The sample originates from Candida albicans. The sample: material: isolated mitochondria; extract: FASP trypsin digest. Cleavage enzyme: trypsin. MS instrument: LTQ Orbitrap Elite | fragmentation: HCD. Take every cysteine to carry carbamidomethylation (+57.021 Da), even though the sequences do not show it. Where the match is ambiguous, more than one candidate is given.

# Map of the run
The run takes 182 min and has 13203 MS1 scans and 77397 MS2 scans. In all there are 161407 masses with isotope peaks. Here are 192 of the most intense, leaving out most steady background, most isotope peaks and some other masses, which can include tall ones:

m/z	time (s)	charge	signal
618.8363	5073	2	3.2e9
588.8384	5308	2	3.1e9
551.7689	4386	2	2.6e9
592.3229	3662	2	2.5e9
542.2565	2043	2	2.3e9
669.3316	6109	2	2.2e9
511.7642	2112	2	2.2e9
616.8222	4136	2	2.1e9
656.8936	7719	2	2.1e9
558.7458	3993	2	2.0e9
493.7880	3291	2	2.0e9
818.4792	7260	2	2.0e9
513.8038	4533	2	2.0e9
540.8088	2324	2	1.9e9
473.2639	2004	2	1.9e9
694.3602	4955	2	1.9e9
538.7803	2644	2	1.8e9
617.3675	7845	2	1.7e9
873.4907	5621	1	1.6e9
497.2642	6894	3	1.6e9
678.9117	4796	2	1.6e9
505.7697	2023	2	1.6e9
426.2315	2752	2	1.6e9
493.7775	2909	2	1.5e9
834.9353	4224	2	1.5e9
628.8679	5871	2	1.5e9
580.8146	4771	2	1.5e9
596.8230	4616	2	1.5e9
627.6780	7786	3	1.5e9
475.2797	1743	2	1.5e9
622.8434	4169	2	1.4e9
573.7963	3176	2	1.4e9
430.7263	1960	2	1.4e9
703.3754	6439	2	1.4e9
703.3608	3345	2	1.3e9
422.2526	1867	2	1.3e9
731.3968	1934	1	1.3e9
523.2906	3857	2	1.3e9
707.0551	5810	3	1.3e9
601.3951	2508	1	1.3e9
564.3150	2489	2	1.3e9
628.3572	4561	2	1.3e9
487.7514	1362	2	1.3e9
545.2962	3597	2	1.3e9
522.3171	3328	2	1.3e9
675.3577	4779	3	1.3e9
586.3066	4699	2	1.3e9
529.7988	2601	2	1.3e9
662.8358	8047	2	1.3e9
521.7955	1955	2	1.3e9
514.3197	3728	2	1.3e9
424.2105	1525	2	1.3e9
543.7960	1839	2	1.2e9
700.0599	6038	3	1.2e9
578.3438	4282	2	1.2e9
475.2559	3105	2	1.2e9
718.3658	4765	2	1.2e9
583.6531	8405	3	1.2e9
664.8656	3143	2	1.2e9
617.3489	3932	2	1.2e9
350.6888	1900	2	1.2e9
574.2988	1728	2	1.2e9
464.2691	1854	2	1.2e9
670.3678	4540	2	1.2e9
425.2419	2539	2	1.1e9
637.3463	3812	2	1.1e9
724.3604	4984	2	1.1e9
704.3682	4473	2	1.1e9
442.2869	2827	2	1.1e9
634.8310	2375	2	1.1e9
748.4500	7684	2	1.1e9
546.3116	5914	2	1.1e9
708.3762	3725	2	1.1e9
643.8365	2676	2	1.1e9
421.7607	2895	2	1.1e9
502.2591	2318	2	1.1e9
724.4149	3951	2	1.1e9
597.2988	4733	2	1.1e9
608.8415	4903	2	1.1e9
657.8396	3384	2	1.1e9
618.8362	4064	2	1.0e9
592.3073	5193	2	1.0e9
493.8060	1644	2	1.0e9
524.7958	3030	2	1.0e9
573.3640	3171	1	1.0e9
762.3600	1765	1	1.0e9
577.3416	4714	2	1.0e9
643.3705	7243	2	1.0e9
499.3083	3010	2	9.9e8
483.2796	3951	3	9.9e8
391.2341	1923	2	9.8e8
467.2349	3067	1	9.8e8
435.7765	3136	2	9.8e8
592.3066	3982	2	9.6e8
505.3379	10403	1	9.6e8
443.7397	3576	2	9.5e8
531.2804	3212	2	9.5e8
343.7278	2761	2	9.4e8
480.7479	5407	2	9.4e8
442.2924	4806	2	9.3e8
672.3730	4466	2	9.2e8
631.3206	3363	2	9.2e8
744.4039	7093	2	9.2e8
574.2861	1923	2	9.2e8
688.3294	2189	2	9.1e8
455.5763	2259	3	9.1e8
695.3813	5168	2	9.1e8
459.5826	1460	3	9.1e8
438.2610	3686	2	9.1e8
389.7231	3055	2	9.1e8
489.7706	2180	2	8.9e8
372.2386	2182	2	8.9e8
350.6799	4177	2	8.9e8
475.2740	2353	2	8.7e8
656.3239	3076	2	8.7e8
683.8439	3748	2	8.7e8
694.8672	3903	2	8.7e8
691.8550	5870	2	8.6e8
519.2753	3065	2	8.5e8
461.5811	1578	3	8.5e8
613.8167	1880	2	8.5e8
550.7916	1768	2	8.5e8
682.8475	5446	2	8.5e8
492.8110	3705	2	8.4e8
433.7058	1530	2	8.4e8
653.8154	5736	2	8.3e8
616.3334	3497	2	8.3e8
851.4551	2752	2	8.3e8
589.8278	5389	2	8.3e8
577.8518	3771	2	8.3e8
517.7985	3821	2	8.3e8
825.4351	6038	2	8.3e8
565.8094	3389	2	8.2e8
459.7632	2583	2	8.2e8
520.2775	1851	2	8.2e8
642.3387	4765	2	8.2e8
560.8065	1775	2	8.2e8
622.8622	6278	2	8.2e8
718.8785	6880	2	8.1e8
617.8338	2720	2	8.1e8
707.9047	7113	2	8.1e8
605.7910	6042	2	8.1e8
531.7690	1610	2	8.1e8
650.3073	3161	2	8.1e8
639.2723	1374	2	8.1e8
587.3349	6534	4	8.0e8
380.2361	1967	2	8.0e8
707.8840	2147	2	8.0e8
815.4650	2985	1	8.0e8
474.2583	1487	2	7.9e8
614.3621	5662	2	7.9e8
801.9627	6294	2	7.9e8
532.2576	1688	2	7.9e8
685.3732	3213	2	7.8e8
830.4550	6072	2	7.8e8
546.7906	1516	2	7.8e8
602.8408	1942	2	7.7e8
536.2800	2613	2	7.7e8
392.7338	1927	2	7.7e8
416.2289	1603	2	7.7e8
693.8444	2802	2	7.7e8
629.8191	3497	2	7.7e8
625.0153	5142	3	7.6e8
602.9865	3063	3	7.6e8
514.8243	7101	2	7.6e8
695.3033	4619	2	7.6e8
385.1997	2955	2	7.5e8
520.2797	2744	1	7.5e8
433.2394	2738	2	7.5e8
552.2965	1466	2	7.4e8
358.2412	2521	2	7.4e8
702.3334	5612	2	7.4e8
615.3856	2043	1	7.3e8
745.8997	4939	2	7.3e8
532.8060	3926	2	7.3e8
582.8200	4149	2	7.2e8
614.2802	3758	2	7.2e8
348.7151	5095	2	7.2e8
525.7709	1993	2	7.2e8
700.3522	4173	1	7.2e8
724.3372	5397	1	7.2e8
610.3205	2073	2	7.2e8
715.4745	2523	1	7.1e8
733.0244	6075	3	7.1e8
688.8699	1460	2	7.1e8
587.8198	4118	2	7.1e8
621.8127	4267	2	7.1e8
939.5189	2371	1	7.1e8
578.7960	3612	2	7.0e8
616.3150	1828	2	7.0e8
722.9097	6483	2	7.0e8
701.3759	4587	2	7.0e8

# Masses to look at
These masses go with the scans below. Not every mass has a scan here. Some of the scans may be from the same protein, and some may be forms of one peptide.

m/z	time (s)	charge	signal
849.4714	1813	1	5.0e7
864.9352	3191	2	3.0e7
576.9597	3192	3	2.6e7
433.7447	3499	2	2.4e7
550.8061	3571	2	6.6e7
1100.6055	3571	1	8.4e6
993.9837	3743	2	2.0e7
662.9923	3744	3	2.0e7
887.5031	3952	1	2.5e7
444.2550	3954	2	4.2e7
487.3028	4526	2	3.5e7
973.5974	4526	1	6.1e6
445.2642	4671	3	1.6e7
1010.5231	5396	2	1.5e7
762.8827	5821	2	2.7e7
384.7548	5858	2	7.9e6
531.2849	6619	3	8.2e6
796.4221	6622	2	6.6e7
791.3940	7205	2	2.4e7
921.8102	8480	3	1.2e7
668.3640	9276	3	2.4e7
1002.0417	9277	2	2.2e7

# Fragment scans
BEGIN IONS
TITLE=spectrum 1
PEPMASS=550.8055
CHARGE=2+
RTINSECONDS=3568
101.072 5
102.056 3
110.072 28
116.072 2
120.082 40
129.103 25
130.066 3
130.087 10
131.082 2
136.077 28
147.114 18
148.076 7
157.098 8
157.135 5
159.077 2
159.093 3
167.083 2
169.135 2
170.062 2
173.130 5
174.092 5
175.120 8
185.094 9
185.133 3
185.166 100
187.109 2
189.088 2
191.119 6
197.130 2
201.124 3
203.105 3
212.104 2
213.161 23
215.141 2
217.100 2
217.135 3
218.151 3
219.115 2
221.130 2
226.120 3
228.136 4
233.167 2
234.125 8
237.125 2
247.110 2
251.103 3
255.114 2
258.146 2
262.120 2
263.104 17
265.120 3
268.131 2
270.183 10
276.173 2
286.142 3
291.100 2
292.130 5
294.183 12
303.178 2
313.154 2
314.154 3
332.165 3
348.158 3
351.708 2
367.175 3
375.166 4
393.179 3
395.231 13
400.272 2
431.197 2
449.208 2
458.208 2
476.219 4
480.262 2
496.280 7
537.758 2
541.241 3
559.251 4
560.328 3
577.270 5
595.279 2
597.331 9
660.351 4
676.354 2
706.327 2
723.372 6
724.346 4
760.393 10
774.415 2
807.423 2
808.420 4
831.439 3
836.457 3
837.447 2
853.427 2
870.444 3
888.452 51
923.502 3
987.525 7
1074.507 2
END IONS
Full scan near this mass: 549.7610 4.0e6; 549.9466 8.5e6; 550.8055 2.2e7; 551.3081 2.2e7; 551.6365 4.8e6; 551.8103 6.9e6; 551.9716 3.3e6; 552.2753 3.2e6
Best hit: LVGAYTTTFK
Confidence in the match: near certain, 99%
Ion assignments:
120.08 imm F
129.10 y1-H2O
130.09 y1-NH3
136.08 imm Y
147.11 y1
157.10 internal VG
185.09 internal TT-H2O
185.17 a2
203.11 internal TT
213.16 b2
228.14 internal VGA
237.13 internal YT-CO
247.11 internal YT-H2O
265.12 internal YT
270.18 b3
276.17 y2-H2O
292.13 internal GAY
294.18 y2
393.18 internal GAYT
395.23 y3
496.28 y4
597.33 y5
760.39 y6
807.42 b8
870.44 y8-H2O
888.45 y8
987.53 y9

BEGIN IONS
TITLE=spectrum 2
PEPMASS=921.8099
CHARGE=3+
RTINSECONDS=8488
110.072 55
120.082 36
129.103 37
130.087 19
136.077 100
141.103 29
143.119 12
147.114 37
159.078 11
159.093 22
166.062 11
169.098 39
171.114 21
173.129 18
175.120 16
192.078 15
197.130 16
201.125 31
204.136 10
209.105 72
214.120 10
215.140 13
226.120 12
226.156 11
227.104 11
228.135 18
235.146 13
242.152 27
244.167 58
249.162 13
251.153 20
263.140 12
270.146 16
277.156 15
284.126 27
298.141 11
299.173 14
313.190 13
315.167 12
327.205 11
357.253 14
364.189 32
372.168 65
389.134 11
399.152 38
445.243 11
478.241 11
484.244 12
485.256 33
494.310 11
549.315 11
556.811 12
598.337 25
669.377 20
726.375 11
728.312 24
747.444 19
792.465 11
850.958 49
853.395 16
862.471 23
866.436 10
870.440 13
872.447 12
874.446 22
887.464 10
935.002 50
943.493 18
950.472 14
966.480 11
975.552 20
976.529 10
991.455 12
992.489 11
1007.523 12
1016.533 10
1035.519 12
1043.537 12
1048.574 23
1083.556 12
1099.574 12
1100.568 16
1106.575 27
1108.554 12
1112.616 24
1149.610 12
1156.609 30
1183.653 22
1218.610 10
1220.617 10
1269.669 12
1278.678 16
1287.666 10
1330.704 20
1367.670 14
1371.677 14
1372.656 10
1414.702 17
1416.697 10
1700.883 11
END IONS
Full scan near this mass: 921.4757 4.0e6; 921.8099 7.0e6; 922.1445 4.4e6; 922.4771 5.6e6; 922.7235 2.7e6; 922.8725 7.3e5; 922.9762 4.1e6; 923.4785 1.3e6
Best hit: AHYLLAGSGISADDIEDELNAIHIPK picked at isotope +1
Confidence in the match: near certain, 99%
Ion assignments:
110.07 imm H
129.10 y1-H2O
130.09 y1-NH3
136.08 imm Y
147.11 y1
209.11 b2
226.16 y2-H2O
242.15 internal LAG
244.17 y2
299.17 internal LNA
315.17 internal GSGI
357.25 y3
372.17 b3
389.13 internal SADD
485.26 b4
494.31 y4
598.34 b5
669.38 b6
792.47 y7
870.44 b9
966.48 y18-H2O²⁺
1278.68 y11
1371.68 b14

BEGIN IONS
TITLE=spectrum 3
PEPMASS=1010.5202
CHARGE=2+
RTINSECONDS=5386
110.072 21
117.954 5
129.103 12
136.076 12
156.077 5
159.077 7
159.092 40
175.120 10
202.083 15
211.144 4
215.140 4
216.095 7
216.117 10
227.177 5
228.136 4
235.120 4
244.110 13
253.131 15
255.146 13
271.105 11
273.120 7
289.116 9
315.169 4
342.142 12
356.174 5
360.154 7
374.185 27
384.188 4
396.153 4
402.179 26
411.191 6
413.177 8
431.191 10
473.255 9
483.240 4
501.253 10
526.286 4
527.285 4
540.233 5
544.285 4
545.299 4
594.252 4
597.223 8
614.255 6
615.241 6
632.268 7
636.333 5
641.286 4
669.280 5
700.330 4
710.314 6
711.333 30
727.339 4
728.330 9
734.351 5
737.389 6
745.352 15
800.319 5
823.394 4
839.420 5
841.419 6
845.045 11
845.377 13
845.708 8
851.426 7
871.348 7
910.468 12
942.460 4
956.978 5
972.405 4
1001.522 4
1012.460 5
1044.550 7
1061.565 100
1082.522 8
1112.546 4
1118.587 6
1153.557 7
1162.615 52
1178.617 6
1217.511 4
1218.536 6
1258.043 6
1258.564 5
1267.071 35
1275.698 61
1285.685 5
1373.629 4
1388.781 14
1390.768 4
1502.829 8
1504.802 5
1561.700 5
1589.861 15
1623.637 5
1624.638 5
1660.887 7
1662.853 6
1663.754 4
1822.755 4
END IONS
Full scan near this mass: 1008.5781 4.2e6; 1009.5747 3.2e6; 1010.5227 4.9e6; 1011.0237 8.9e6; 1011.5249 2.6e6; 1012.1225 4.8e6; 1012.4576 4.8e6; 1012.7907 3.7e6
Best hit: SNSAASNILTPLNTSSSSIR
Confidence in the match: near certain, 99%
Ion assignments:
159.08 internal SA
175.12 y1
202.08 b2
211.14 internal PL
215.14 internal LT
227.18 internal IL
228.14 internal NI
271.11 b3-H2O
273.12 internal NSA
289.12 b3
315.17 internal SNI
342.14 b4-H2O
360.15 b4
413.18 b5-H2O
431.19 b5
614.26 b7-H2O
615.24 b7-NH3
632.27 b7
636.33 y6
727.34 b8-H2O
728.33 b8-NH3
737.39 y7
745.35 b8
851.43 y8
942.46 b10-NH3
1001.52 p-H2O²⁺
1061.57 y10
1162.62 y11
1275.70 y12
1388.78 y13
1502.83 y14
1589.86 y15
1660.89 y16

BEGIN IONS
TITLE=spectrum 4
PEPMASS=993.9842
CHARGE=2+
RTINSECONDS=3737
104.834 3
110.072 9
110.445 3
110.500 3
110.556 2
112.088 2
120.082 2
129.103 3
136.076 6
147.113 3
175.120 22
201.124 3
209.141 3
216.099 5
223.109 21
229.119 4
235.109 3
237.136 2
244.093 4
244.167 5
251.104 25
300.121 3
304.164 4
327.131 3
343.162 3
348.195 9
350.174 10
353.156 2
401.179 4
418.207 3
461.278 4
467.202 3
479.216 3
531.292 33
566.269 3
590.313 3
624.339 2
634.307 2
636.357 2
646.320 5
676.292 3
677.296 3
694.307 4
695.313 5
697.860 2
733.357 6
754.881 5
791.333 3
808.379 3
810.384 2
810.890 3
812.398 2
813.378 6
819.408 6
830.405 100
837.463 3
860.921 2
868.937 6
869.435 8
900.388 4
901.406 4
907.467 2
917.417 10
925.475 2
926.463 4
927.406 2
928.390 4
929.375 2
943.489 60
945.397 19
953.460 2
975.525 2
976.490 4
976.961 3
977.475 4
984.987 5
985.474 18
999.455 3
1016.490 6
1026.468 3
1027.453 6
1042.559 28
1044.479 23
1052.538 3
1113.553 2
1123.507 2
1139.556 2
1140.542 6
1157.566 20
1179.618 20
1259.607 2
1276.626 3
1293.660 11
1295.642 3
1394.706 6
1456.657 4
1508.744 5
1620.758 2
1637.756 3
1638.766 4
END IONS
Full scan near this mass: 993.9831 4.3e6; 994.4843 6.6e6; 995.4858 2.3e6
Best hit: SYVENTNHVLPSDLNER
Confidence in the match: near certain, 99%
Ion assignments:
110.07 imm H
112.09 imm R-NH3
136.08 imm Y
175.12 y1
201.12 internal VE-CO
209.14 internal HV-CO
216.10 internal NT
223.11 a2
229.12 internal VE
237.14 internal HV
244.09 internal EN
251.10 b2
300.12 internal PSD
304.16 y2
343.16 internal VEN
350.17 b3
353.16 internal TNH
401.18 y3-NH3
418.21 y3
467.20 internal NTNH
479.22 b4
531.29 y4
590.31 y10²⁺
646.32 y5
676.29 b6-H2O
694.31 b6
697.86 y12²⁺
733.36 y6
754.88 y13²⁺
810.89 y14-NH3²⁺
812.40 y7-H2O
813.38 y7-NH3
819.41 y14²⁺
830.41 y7
868.94 y15²⁺
869.44 y15²⁺+i
925.48 y8-H2O
926.46 y8-NH3
927.41 b8-H2O
928.39 b8-NH3
943.49 y8
984.99 p-H2O²⁺
985.47 p-NH3²⁺
1016.49 a9
1026.47 b9-H2O
1027.45 b9-NH3
1042.56 y9
1044.48 b9
1139.56 b10-H2O
1140.54 b10-NH3
1157.57 b10
1179.62 y10
1276.63 y11-NH3
1293.66 y11
1394.71 y12
1508.74 y13
1620.76 y14-NH3

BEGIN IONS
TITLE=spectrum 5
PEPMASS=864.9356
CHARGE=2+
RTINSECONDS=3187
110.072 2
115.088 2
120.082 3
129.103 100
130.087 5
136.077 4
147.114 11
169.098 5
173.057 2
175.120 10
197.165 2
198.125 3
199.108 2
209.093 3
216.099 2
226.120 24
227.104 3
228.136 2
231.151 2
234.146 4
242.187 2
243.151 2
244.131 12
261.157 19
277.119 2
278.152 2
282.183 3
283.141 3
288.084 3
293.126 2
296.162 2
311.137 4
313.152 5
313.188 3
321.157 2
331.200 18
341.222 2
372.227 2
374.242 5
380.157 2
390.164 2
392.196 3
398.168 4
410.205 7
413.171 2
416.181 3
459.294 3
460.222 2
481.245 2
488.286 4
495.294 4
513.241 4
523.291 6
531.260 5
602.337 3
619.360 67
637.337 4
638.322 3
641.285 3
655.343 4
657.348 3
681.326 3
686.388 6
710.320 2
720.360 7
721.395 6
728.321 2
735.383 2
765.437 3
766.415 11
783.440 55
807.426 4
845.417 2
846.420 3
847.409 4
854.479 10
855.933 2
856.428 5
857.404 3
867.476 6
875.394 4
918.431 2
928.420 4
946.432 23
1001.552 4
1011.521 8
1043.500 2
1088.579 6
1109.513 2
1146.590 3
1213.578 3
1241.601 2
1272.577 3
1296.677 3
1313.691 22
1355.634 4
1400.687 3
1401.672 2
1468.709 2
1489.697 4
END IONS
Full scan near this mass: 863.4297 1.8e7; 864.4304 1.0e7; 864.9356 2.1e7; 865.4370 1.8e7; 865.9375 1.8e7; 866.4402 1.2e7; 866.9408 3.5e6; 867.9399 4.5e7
Best hit: DGDKPQSFAPPTNINK
Confidence in the match: near certain, 99%
Ion assignments:
120.08 imm F
129.10 y1-H2O
130.09 y1-NH3
147.11 y1
173.06 b2
244.13 y2-NH3
261.16 y2
278.15 internal PPT-H2O
288.08 b3
296.16 internal PPT
313.15 internal PQS
374.24 y3
398.17 b4-H2O
410.21 internal PPTN
416.18 b4
460.22 internal PQSF
488.29 y4
523.29 internal PPTNI
531.26 internal PQSFA
637.34 internal PPTNIN
657.35 y12²⁺
686.39 y6
710.32 b7-H2O
721.40 y13²⁺
728.32 b7
765.44 y7-H2O
766.42 y7-NH3
783.44 y7
807.43 y15²⁺
854.48 y8
855.93 p-H2O²⁺
856.43 p-NH3²⁺
875.39 b8
918.43 a9
928.42 b9-H2O
946.43 b9
1001.55 y9
1088.58 y10
1296.68 y12-NH3
1313.69 y12
1355.63 b13
1468.71 b14

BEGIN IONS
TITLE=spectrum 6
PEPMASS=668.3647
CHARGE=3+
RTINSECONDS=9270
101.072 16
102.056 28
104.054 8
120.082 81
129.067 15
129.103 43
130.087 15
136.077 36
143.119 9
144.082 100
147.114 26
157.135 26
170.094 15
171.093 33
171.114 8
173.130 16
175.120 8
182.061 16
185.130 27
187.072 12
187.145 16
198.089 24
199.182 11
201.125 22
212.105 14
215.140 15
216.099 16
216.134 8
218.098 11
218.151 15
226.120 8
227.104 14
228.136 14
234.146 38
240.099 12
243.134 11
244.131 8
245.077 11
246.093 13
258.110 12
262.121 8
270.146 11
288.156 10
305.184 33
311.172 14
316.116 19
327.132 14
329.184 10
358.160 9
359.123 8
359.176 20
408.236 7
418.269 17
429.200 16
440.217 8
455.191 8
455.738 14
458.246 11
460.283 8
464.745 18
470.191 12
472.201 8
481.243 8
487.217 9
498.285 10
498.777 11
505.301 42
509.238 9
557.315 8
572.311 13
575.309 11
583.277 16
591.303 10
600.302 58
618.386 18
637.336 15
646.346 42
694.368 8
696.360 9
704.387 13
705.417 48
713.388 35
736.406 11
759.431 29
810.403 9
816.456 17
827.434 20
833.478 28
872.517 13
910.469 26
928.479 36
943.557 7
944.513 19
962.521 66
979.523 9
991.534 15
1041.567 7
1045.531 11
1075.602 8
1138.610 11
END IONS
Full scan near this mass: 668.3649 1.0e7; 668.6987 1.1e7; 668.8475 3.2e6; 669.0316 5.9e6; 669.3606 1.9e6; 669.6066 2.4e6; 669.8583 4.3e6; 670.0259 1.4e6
Best hit: KDENILNTIEQSLSLASK
Confidence in the match: near certain, 99%
Ion assignments:
101.07 imm Q
102.06 imm E
129.10 y1-H2O
130.09 y1-NH3
147.11 y1
201.13 y4-NH3²⁺
216.13 a2
226.12 b2-H2O
227.10 b2-NH3
234.15 y2
244.13 b2
288.16 y3-NH3
305.18 y3
311.17 internal LNT-H2O
329.18 internal LNT
359.12 internal DEN
408.24 y8-H2O²⁺
418.27 y4
455.74 b8-H2O²⁺
464.75 b8²⁺
470.19 b4-NH3
487.22 b4
505.30 y5
572.31 a5
583.28 b5-NH3
600.30 b5
618.39 y6
637.34 y12-NH3²⁺
696.36 b6-NH3
705.42 y7
713.39 b6
810.40 b7-NH3
816.46 y8-NH3
827.43 b7
833.48 y8
910.47 b8-H2O
928.48 b8
944.51 y9-H2O
962.52 y9
1041.57 b9
1075.60 y10

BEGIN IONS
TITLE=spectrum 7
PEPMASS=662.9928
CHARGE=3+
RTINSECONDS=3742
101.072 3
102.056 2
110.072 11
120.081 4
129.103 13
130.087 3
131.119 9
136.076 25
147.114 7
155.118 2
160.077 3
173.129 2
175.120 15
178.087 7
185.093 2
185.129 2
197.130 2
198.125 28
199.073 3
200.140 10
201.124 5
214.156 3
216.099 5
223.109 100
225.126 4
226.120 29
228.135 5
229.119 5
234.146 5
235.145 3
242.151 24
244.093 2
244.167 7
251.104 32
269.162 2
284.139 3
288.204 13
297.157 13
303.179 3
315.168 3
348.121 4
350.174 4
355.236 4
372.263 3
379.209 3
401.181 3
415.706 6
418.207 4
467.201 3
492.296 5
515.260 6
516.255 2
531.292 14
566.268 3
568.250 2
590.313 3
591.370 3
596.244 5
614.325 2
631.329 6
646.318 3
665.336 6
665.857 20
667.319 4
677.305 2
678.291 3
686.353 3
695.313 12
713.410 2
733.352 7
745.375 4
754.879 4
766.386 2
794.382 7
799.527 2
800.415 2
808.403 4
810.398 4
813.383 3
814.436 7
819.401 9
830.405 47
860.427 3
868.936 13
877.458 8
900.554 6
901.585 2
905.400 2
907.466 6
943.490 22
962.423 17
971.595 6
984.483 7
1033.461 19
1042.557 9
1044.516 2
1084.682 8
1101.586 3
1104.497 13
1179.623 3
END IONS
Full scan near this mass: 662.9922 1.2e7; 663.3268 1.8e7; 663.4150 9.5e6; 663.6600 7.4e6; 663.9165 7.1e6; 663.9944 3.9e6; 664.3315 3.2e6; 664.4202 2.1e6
The same neutral mass as scan 4, in a different charge state and at about the same time. The peaks in common include scan 4's y7, y8, y9, y10, y10²⁺, y13²⁺, y14²⁺ and y15²⁺.
Best hit: SYVENTNHVLPSDLNER
Confidence in the match: near certain, 99%
Ion assignments:
102.06 imm E
110.07 imm H
136.08 imm Y
175.12 y1
185.09 internal PS
200.14 internal LN-CO
201.12 internal VE-CO
216.10 internal NT
223.11 a2
228.14 internal LN
229.12 internal VE
244.09 internal EN
251.10 b2
350.17 b3
401.18 y3-NH3
415.71 y7²⁺
418.21 y3
467.20 internal NTNH
531.29 y4
590.31 y10²⁺
646.32 y5
733.35 y6
754.88 y13²⁺
810.40 y14-H2O²⁺
813.38 y7-NH3
819.40 y14²⁺
830.41 y7
860.43 y15-NH3²⁺
868.94 y15²⁺
943.49 y8
1042.56 y9
1179.62 y10
Probable second peptide in the scan: LQLATITNVKPK [z=2] - y1 147.11, b2 242.15, y2 244.17, b3 355.24, y3 372.26, y8 900.55, y9 971.60, y10 1084.68

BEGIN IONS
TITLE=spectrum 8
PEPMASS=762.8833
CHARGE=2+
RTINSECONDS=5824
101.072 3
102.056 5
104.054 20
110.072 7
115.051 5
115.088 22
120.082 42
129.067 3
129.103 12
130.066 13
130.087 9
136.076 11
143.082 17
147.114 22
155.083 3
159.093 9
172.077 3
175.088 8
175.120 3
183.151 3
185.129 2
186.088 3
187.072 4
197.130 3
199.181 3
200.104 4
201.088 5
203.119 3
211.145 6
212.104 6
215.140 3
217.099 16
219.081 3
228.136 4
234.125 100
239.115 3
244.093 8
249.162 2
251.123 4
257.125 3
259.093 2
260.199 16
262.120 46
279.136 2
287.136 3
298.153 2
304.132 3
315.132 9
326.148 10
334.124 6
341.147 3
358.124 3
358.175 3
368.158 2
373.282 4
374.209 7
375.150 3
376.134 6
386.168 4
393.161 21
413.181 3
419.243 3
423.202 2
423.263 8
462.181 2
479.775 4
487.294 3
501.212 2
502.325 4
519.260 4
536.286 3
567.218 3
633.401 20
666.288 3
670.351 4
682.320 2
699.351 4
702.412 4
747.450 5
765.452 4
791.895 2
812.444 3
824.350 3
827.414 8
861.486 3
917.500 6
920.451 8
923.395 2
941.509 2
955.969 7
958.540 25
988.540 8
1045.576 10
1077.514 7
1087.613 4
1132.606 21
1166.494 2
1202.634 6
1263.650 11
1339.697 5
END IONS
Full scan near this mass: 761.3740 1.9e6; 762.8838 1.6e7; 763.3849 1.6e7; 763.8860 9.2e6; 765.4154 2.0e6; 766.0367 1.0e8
Best hit: NFMSSPNNPLYLK
Confidence in the match: near certain, 99%
Ion assignments:
104.05 imm M
120.08 imm F
129.10 y1-H2O
130.09 y1-NH3
136.08 imm Y
147.11 y1
183.15 internal PL-CO
211.15 internal PL
212.10 internal PN
219.08 internal MS
234.13 a2
260.20 y2
262.12 b2
326.15 internal PNN
374.21 internal PLY
375.15 b3-H2O
376.13 b3-NH3
386.17 internal SSPN
393.16 b3
413.18 internal SPNN
423.20 internal PNNP
423.26 y3
462.18 b4-H2O
479.78 y8²⁺
487.29 internal PLYL
536.29 internal PNNPL
633.40 y5
699.35 internal PNNPLY
747.45 y6
861.49 y7
941.51 y8-NH3
958.54 y8
1045.58 y9
1132.61 y10
1263.65 y11

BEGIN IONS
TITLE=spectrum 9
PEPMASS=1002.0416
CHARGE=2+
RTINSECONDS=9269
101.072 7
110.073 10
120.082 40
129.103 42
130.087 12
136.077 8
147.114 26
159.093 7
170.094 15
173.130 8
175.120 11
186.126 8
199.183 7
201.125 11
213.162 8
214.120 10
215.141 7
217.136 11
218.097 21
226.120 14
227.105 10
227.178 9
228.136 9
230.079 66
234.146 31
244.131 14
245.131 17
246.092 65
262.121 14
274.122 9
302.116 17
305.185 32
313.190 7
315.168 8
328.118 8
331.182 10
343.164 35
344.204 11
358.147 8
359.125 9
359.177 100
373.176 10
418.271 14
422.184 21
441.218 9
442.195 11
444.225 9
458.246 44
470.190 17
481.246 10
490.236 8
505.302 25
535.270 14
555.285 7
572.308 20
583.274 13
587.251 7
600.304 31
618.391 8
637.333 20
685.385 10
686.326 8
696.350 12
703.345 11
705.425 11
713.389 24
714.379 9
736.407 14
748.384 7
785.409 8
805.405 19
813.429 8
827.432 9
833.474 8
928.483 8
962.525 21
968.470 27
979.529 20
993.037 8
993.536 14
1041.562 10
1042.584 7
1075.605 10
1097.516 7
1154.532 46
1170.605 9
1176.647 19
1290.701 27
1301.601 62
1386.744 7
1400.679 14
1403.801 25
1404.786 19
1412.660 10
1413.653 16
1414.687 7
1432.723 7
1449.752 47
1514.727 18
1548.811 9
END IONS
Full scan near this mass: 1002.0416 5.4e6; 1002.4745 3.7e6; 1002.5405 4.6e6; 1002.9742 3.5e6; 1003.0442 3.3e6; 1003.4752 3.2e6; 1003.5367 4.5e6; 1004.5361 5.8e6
Same neutral mass as scan 6, at another charge and at about the same time. Recurring here: that scan's y3, y4, y5, y6, y7, y8, y9 and y10.
Best hit: KDENILNTIEQSLSLASK
Confidence in the match: near certain, 99%
Ion assignments:
101.07 imm Q
129.10 y1-H2O
130.09 y1-NH3
147.11 y1
226.12 b2-H2O
227.11 b2-NH3
234.15 y2
244.13 b2
305.19 y3
359.13 internal DEN
373.18 b3
418.27 y4
470.19 b4-NH3
505.30 y5
572.31 a5
583.27 b5-NH3
600.30 b5
618.39 y6
637.33 y12-NH3²⁺
696.35 b6-NH3
705.43 y7
713.39 b6
827.43 b7
833.47 y8
928.48 b8
962.53 y9
993.04 p-H2O²⁺
993.54 p-NH3²⁺
1041.56 b9
1075.61 y10
1170.61 b10
1176.65 y11
1290.70 y12
1386.74 y13-NH3
1403.80 y13

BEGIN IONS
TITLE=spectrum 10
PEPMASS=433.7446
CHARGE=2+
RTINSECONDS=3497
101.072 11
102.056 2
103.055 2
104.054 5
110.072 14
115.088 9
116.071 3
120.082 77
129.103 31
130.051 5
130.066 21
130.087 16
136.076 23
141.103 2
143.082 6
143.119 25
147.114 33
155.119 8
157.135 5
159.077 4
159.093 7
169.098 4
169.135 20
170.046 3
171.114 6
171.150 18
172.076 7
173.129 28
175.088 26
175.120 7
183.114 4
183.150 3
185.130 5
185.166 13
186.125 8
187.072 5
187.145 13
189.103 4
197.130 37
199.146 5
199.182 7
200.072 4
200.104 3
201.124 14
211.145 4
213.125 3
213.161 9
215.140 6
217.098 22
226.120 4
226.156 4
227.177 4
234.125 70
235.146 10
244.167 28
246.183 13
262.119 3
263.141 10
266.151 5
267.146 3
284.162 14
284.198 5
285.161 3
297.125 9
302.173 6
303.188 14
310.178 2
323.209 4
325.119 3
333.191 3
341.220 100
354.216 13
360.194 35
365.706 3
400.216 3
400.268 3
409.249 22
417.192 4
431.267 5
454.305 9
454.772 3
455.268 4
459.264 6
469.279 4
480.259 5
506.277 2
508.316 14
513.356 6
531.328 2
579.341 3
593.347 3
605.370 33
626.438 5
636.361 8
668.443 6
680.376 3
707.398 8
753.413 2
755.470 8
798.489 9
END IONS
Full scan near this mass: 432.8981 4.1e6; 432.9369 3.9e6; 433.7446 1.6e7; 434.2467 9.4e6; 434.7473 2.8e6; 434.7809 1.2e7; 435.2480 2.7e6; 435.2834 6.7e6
Best hit: NFPVYVK
Confidence in the match: near certain, 98%
Ion assignments:
120.08 imm F
129.10 y1-H2O
130.09 y1-NH3
136.08 imm Y
147.11 y1
234.13 a2
246.18 y2
262.12 b2
303.19 y5²⁺
360.19 internal PVY
409.25 y3
459.26 internal PVYV
508.32 y4
605.37 y5
Probable second peptide in the scan: VVGIQGDIIRPK [z=3] - b2 199.15, y2 244.17, y3 400.27, y4 513.36, y5 626.44, y7 798.49

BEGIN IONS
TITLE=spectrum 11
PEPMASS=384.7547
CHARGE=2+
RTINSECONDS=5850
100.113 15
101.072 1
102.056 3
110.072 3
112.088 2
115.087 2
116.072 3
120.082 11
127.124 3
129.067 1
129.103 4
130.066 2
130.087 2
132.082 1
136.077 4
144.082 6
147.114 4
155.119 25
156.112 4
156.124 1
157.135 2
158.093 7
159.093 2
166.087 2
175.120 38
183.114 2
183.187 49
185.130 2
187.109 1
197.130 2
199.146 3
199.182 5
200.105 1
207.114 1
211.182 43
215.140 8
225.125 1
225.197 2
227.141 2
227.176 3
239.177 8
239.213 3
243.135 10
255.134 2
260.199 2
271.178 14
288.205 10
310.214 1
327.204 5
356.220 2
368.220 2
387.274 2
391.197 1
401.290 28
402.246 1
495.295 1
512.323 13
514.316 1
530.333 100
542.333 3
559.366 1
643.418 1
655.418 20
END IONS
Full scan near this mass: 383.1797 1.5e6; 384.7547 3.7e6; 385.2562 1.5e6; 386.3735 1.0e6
Best hit: IIQLGPK
Confidence in the match: likely, 75%
Other contenders: something unlisted, long shot, 25%
Ion assignments:
101.07 imm Q
129.10 y1-H2O
130.09 y1-NH3
147.11 y1
199.18 a2
227.14 y2-NH3
227.18 b2
542.33 y5
655.42 y6

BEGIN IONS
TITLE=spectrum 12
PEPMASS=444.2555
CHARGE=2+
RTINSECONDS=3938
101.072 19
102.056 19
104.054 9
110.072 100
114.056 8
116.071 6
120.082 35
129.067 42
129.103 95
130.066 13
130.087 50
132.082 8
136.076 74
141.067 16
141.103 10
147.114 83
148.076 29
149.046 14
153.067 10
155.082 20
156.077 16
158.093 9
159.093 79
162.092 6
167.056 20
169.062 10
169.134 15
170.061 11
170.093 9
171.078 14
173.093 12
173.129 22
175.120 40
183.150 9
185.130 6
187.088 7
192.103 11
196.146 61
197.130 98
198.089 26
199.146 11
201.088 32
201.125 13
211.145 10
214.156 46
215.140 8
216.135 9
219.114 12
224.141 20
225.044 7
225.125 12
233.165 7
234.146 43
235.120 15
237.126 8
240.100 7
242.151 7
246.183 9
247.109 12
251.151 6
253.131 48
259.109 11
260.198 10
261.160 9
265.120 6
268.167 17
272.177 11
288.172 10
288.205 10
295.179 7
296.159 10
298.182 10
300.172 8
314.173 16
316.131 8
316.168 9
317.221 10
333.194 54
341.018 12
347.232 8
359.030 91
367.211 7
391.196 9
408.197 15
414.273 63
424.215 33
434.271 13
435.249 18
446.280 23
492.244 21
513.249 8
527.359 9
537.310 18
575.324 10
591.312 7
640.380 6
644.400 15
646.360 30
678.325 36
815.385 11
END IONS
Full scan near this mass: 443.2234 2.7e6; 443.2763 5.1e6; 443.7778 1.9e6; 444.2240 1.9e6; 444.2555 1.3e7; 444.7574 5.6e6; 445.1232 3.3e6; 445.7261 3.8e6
Best hit: QIAEIWK
Confidence in the match: near certain, 99%
Ion assignments:
101.07 a1
102.06 imm E
129.10 y1-H2O
130.09 y1-NH3
147.11 y1
159.09 imm W
214.16 a2
224.14 b2-H2O
225.13 b2-NH3
242.15 b2
295.18 b3-H2O
296.16 b3-NH3
314.17 internal IAE
316.17 y2-NH3
333.19 y2
435.25 p-H2O²⁺
446.28 y3
537.31 b5-H2O
575.32 y4
646.36 y5

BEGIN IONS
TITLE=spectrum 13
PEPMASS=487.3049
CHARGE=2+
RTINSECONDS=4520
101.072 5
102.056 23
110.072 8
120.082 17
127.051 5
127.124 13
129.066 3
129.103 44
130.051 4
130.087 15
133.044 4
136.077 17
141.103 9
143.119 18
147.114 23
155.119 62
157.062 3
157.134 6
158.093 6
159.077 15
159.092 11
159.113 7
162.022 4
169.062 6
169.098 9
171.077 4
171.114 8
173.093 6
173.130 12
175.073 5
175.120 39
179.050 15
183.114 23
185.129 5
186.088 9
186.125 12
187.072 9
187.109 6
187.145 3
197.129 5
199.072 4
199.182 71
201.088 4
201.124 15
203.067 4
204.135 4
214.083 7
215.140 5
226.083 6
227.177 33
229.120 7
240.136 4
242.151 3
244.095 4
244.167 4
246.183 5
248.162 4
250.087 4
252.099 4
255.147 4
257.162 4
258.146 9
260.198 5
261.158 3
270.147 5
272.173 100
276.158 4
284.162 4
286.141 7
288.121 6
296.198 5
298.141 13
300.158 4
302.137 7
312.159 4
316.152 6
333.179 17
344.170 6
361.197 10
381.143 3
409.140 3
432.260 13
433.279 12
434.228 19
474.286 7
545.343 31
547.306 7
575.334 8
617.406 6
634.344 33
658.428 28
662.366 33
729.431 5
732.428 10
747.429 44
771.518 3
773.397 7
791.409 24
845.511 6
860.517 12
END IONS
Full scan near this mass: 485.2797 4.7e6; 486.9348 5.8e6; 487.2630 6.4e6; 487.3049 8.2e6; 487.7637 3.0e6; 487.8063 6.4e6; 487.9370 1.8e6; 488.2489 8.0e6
Best hit: ILISLTGEK
Confidence in the match: near certain, 99%
Ion assignments:
102.06 imm E
129.10 y1-H2O
130.09 y1-NH3
147.11 y1
199.18 a2
227.18 b2
258.15 y2-H2O
276.16 y2
288.12 internal TGE
316.15 y3-NH3
333.18 y3
434.23 y4
634.34 y6
747.43 y7
860.52 y8

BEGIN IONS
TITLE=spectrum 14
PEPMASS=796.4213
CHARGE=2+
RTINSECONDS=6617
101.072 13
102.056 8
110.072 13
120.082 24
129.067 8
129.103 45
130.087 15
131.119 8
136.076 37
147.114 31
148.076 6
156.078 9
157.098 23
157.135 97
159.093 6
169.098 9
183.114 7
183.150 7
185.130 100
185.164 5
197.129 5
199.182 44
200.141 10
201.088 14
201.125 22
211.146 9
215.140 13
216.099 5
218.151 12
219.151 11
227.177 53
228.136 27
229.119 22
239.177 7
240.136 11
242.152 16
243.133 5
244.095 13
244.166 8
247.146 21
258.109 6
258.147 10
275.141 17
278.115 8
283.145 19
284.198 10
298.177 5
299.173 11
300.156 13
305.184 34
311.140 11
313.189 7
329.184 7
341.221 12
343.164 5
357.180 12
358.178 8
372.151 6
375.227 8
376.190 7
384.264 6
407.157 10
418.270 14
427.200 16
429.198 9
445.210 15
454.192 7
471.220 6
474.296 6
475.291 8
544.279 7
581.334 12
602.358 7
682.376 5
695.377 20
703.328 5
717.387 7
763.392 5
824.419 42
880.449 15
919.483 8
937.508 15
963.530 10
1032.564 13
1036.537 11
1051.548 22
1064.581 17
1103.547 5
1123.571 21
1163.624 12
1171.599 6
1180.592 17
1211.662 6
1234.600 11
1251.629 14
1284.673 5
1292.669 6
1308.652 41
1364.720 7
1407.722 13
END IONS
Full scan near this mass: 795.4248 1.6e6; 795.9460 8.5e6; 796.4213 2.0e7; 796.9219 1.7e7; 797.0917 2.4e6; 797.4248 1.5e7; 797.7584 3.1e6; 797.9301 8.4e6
Best hit: AIVGAENIENYLSAK
Confidence in the match: near certain, 99%
Ion assignments:
101.07 internal GA-CO
102.06 imm E
129.07 internal GA
129.10 y1-H2O
130.09 y1-NH3
136.08 imm Y
147.11 y1
157.10 internal VG
157.14 a2
185.13 b2
200.14 y2-H2O
201.09 internal AE
201.13 y2-NH3
216.10 internal EN-CO
218.15 y2
228.14 internal NI
244.10 internal EN
258.11 internal GAE
278.12 internal NY
284.20 b3
305.18 y3
341.22 b4
357.18 internal ENI
372.15 internal GAEN
407.16 internal ENY
418.27 y4
471.22 internal NIEN
581.33 y5
695.38 y6
824.42 y7
880.45 b9-NH3
937.51 y8
1051.55 y9
1180.59 y10
1234.60 y11-NH3
1251.63 y11
1308.65 y12
1407.72 y13
Probable second peptide in the scan: LLIQSGVYDQVVEK [z=2] - b2 227.18, y3 375.23, y4 474.30, y5 602.36, y6 717.39, y9 1036.54, y10 1123.57, y12 1364.72

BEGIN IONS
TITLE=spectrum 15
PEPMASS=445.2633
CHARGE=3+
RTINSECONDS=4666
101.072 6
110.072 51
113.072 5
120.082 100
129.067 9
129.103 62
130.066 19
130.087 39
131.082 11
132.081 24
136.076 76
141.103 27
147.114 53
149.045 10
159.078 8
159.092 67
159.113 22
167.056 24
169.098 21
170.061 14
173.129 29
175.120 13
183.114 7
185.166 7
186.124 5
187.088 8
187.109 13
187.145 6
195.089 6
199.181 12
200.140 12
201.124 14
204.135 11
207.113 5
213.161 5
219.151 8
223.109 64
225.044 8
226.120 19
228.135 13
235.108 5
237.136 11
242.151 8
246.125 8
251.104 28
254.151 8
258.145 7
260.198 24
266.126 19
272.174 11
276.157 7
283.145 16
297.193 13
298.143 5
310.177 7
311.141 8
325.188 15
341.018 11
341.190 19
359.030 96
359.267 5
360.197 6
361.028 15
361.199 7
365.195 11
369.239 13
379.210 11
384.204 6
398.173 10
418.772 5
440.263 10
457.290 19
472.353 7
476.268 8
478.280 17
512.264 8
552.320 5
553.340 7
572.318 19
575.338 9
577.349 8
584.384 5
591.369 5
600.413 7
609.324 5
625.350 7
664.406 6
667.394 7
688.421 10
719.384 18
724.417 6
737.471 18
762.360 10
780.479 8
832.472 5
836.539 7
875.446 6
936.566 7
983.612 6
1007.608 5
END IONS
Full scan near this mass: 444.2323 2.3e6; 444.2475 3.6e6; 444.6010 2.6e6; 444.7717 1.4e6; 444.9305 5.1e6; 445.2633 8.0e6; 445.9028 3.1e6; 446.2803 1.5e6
Best hit: VSYFVHQIVLK picked at isotope +1
Confidence in the match: near certain, 99%
Ion assignments:
101.07 imm Q
110.07 imm H
120.08 imm F
129.10 y1-H2O
130.09 y1-NH3
136.08 imm Y
147.11 y1
159.11 a2
169.10 b2-H2O
187.11 b2
260.20 y2
359.27 y3
365.20 internal VHQ
369.24 y6²⁺
379.21 internal HQI
384.20 internal FVH
398.17 internal SYF
418.77 y7²⁺
472.35 y4
478.28 internal VHQI
512.26 internal FVHQ
600.41 y5
737.47 y6
836.54 y7
983.61 y8

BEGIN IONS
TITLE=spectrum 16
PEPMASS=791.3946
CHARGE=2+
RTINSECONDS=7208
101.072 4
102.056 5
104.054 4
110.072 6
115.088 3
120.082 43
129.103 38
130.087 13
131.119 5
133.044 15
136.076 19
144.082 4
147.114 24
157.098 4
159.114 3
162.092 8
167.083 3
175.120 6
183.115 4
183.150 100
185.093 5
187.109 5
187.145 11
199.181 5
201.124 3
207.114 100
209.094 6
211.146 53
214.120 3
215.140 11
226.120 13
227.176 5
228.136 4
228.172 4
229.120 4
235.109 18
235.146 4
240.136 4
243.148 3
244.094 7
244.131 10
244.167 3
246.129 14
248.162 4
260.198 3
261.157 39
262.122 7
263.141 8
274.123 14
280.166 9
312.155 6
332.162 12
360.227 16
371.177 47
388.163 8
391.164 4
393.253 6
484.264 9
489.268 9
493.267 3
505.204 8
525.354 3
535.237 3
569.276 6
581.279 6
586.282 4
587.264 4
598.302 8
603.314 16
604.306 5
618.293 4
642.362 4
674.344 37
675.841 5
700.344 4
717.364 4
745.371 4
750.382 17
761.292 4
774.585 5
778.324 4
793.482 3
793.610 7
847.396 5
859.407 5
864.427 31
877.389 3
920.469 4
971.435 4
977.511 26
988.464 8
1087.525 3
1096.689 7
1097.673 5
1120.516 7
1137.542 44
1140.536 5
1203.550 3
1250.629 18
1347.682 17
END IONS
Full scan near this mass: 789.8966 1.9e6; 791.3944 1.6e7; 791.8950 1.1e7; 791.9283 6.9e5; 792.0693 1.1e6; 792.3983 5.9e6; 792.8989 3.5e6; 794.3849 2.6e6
Best hit: SFPLCLNFNEVNK
Confidence in the match: near certain, 99%
Ion assignments:
102.06 imm E
120.08 imm F
129.10 y1-H2O
130.09 y1-NH3
133.04 imm C(cam)
147.11 y1
183.15 internal PL-CO
201.12 internal EV-CO
207.11 a2
211.15 internal PL
214.12 internal VN
228.14 internal LN
229.12 internal EV
235.11 b2
243.15 y2-H2O
244.09 internal NE
244.13 y2-NH3
246.13 internal LC-CO
261.16 y2
262.12 internal NF
274.12 internal LC
332.16 b3
360.23 y3
371.18 internal PLC
391.16 internal FNE
484.26 internal PLCL
489.27 y4
505.20 internal NFNE
535.24 internal CLNF
569.28 y9²⁺
586.28 y5-NH3
587.26 b5-H2O
598.30 internal PLCLN
603.31 y5
674.34 y11²⁺
745.37 internal PLCLNF
750.38 y6
847.40 y7-NH3
864.43 y7
977.51 y8
1120.52 y9-NH3
1137.54 y9
1250.63 y10
1347.68 y11

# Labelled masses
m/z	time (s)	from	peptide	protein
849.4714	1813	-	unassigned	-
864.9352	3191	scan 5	DGDKPQSFAPPTNINK	Nuclear pore protein (A0A1D8PGB0)
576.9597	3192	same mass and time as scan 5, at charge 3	DGDKPQSFAPPTNINK	Nuclear pore protein (A0A1D8PGB0)
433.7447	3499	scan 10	NFPVYVK	Nuclear pore protein (A0A1D8PGB0)
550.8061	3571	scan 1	LVGAYTTTFK	Nuclear pore protein (A0A1D8PGB0)
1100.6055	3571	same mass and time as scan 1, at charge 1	LVGAYTTTFK	Nuclear pore protein (A0A1D8PGB0)
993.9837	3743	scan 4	SYVENTNHVLPSDLNER	Nuclear pore protein (A0A1D8PGB0)
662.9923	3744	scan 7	SYVENTNHVLPSDLNER	Nuclear pore protein (A0A1D8PGB0)
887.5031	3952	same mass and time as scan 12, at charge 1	QIAEIWK	Nuclear pore protein (A0A1D8PGB0)
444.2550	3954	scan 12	QIAEIWK	Nuclear pore protein (A0A1D8PGB0)
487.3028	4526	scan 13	ILISLTGEK	Nuclear pore protein (A0A1D8PGB0)
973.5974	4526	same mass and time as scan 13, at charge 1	ILISLTGEK	Nuclear pore protein (A0A1D8PGB0)
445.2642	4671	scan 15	VSYFVHQIVLK picked at isotope +1	Nuclear pore protein (A0A1D8PGB0)
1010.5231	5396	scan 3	SNSAASNILTPLNTSSSSIR	Nuclear pore protein (A0A1D8PGB0)
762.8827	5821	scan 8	NFMSSPNNPLYLK	Nuclear pore protein (A0A1D8PGB0)
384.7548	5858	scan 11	IIQLGPK (uncertain)	Nuclear pore protein (A0A1D8PGB0), if the peptide is right
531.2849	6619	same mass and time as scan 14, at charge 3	AIVGAENIENYLSAK	Nuclear pore protein (A0A1D8PGB0)
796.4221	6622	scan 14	AIVGAENIENYLSAK	Nuclear pore protein (A0A1D8PGB0)
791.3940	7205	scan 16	SFPLCLNFNEVNK	Nuclear pore protein (A0A1D8PGB0)
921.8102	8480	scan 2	AHYLLAGSGISADDIEDELNAIHIPK picked at isotope +1	Nuclear pore protein (A0A1D8PGB0)
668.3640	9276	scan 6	KDENILNTIEQSLSLASK	Nuclear pore protein (A0A1D8PGB0)
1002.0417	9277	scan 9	KDENILNTIEQSLSLASK	Nuclear pore protein (A0A1D8PGB0)

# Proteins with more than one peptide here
- Scans 1, 2, 3, 4, 5, 6, 7, 8, 9, 10, 12, 13, 14, 15 and 16: 13 peptides of Nuclear pore protein (CAALFM_C201220WA, A0A1D8PGB0). These scans cover residues 127-152, 162-194, 240-259, 285-297, 306-321, 366-392, 442-465, 559-571 and 633-642 of its 960 residues. Scan 11 may belong here too.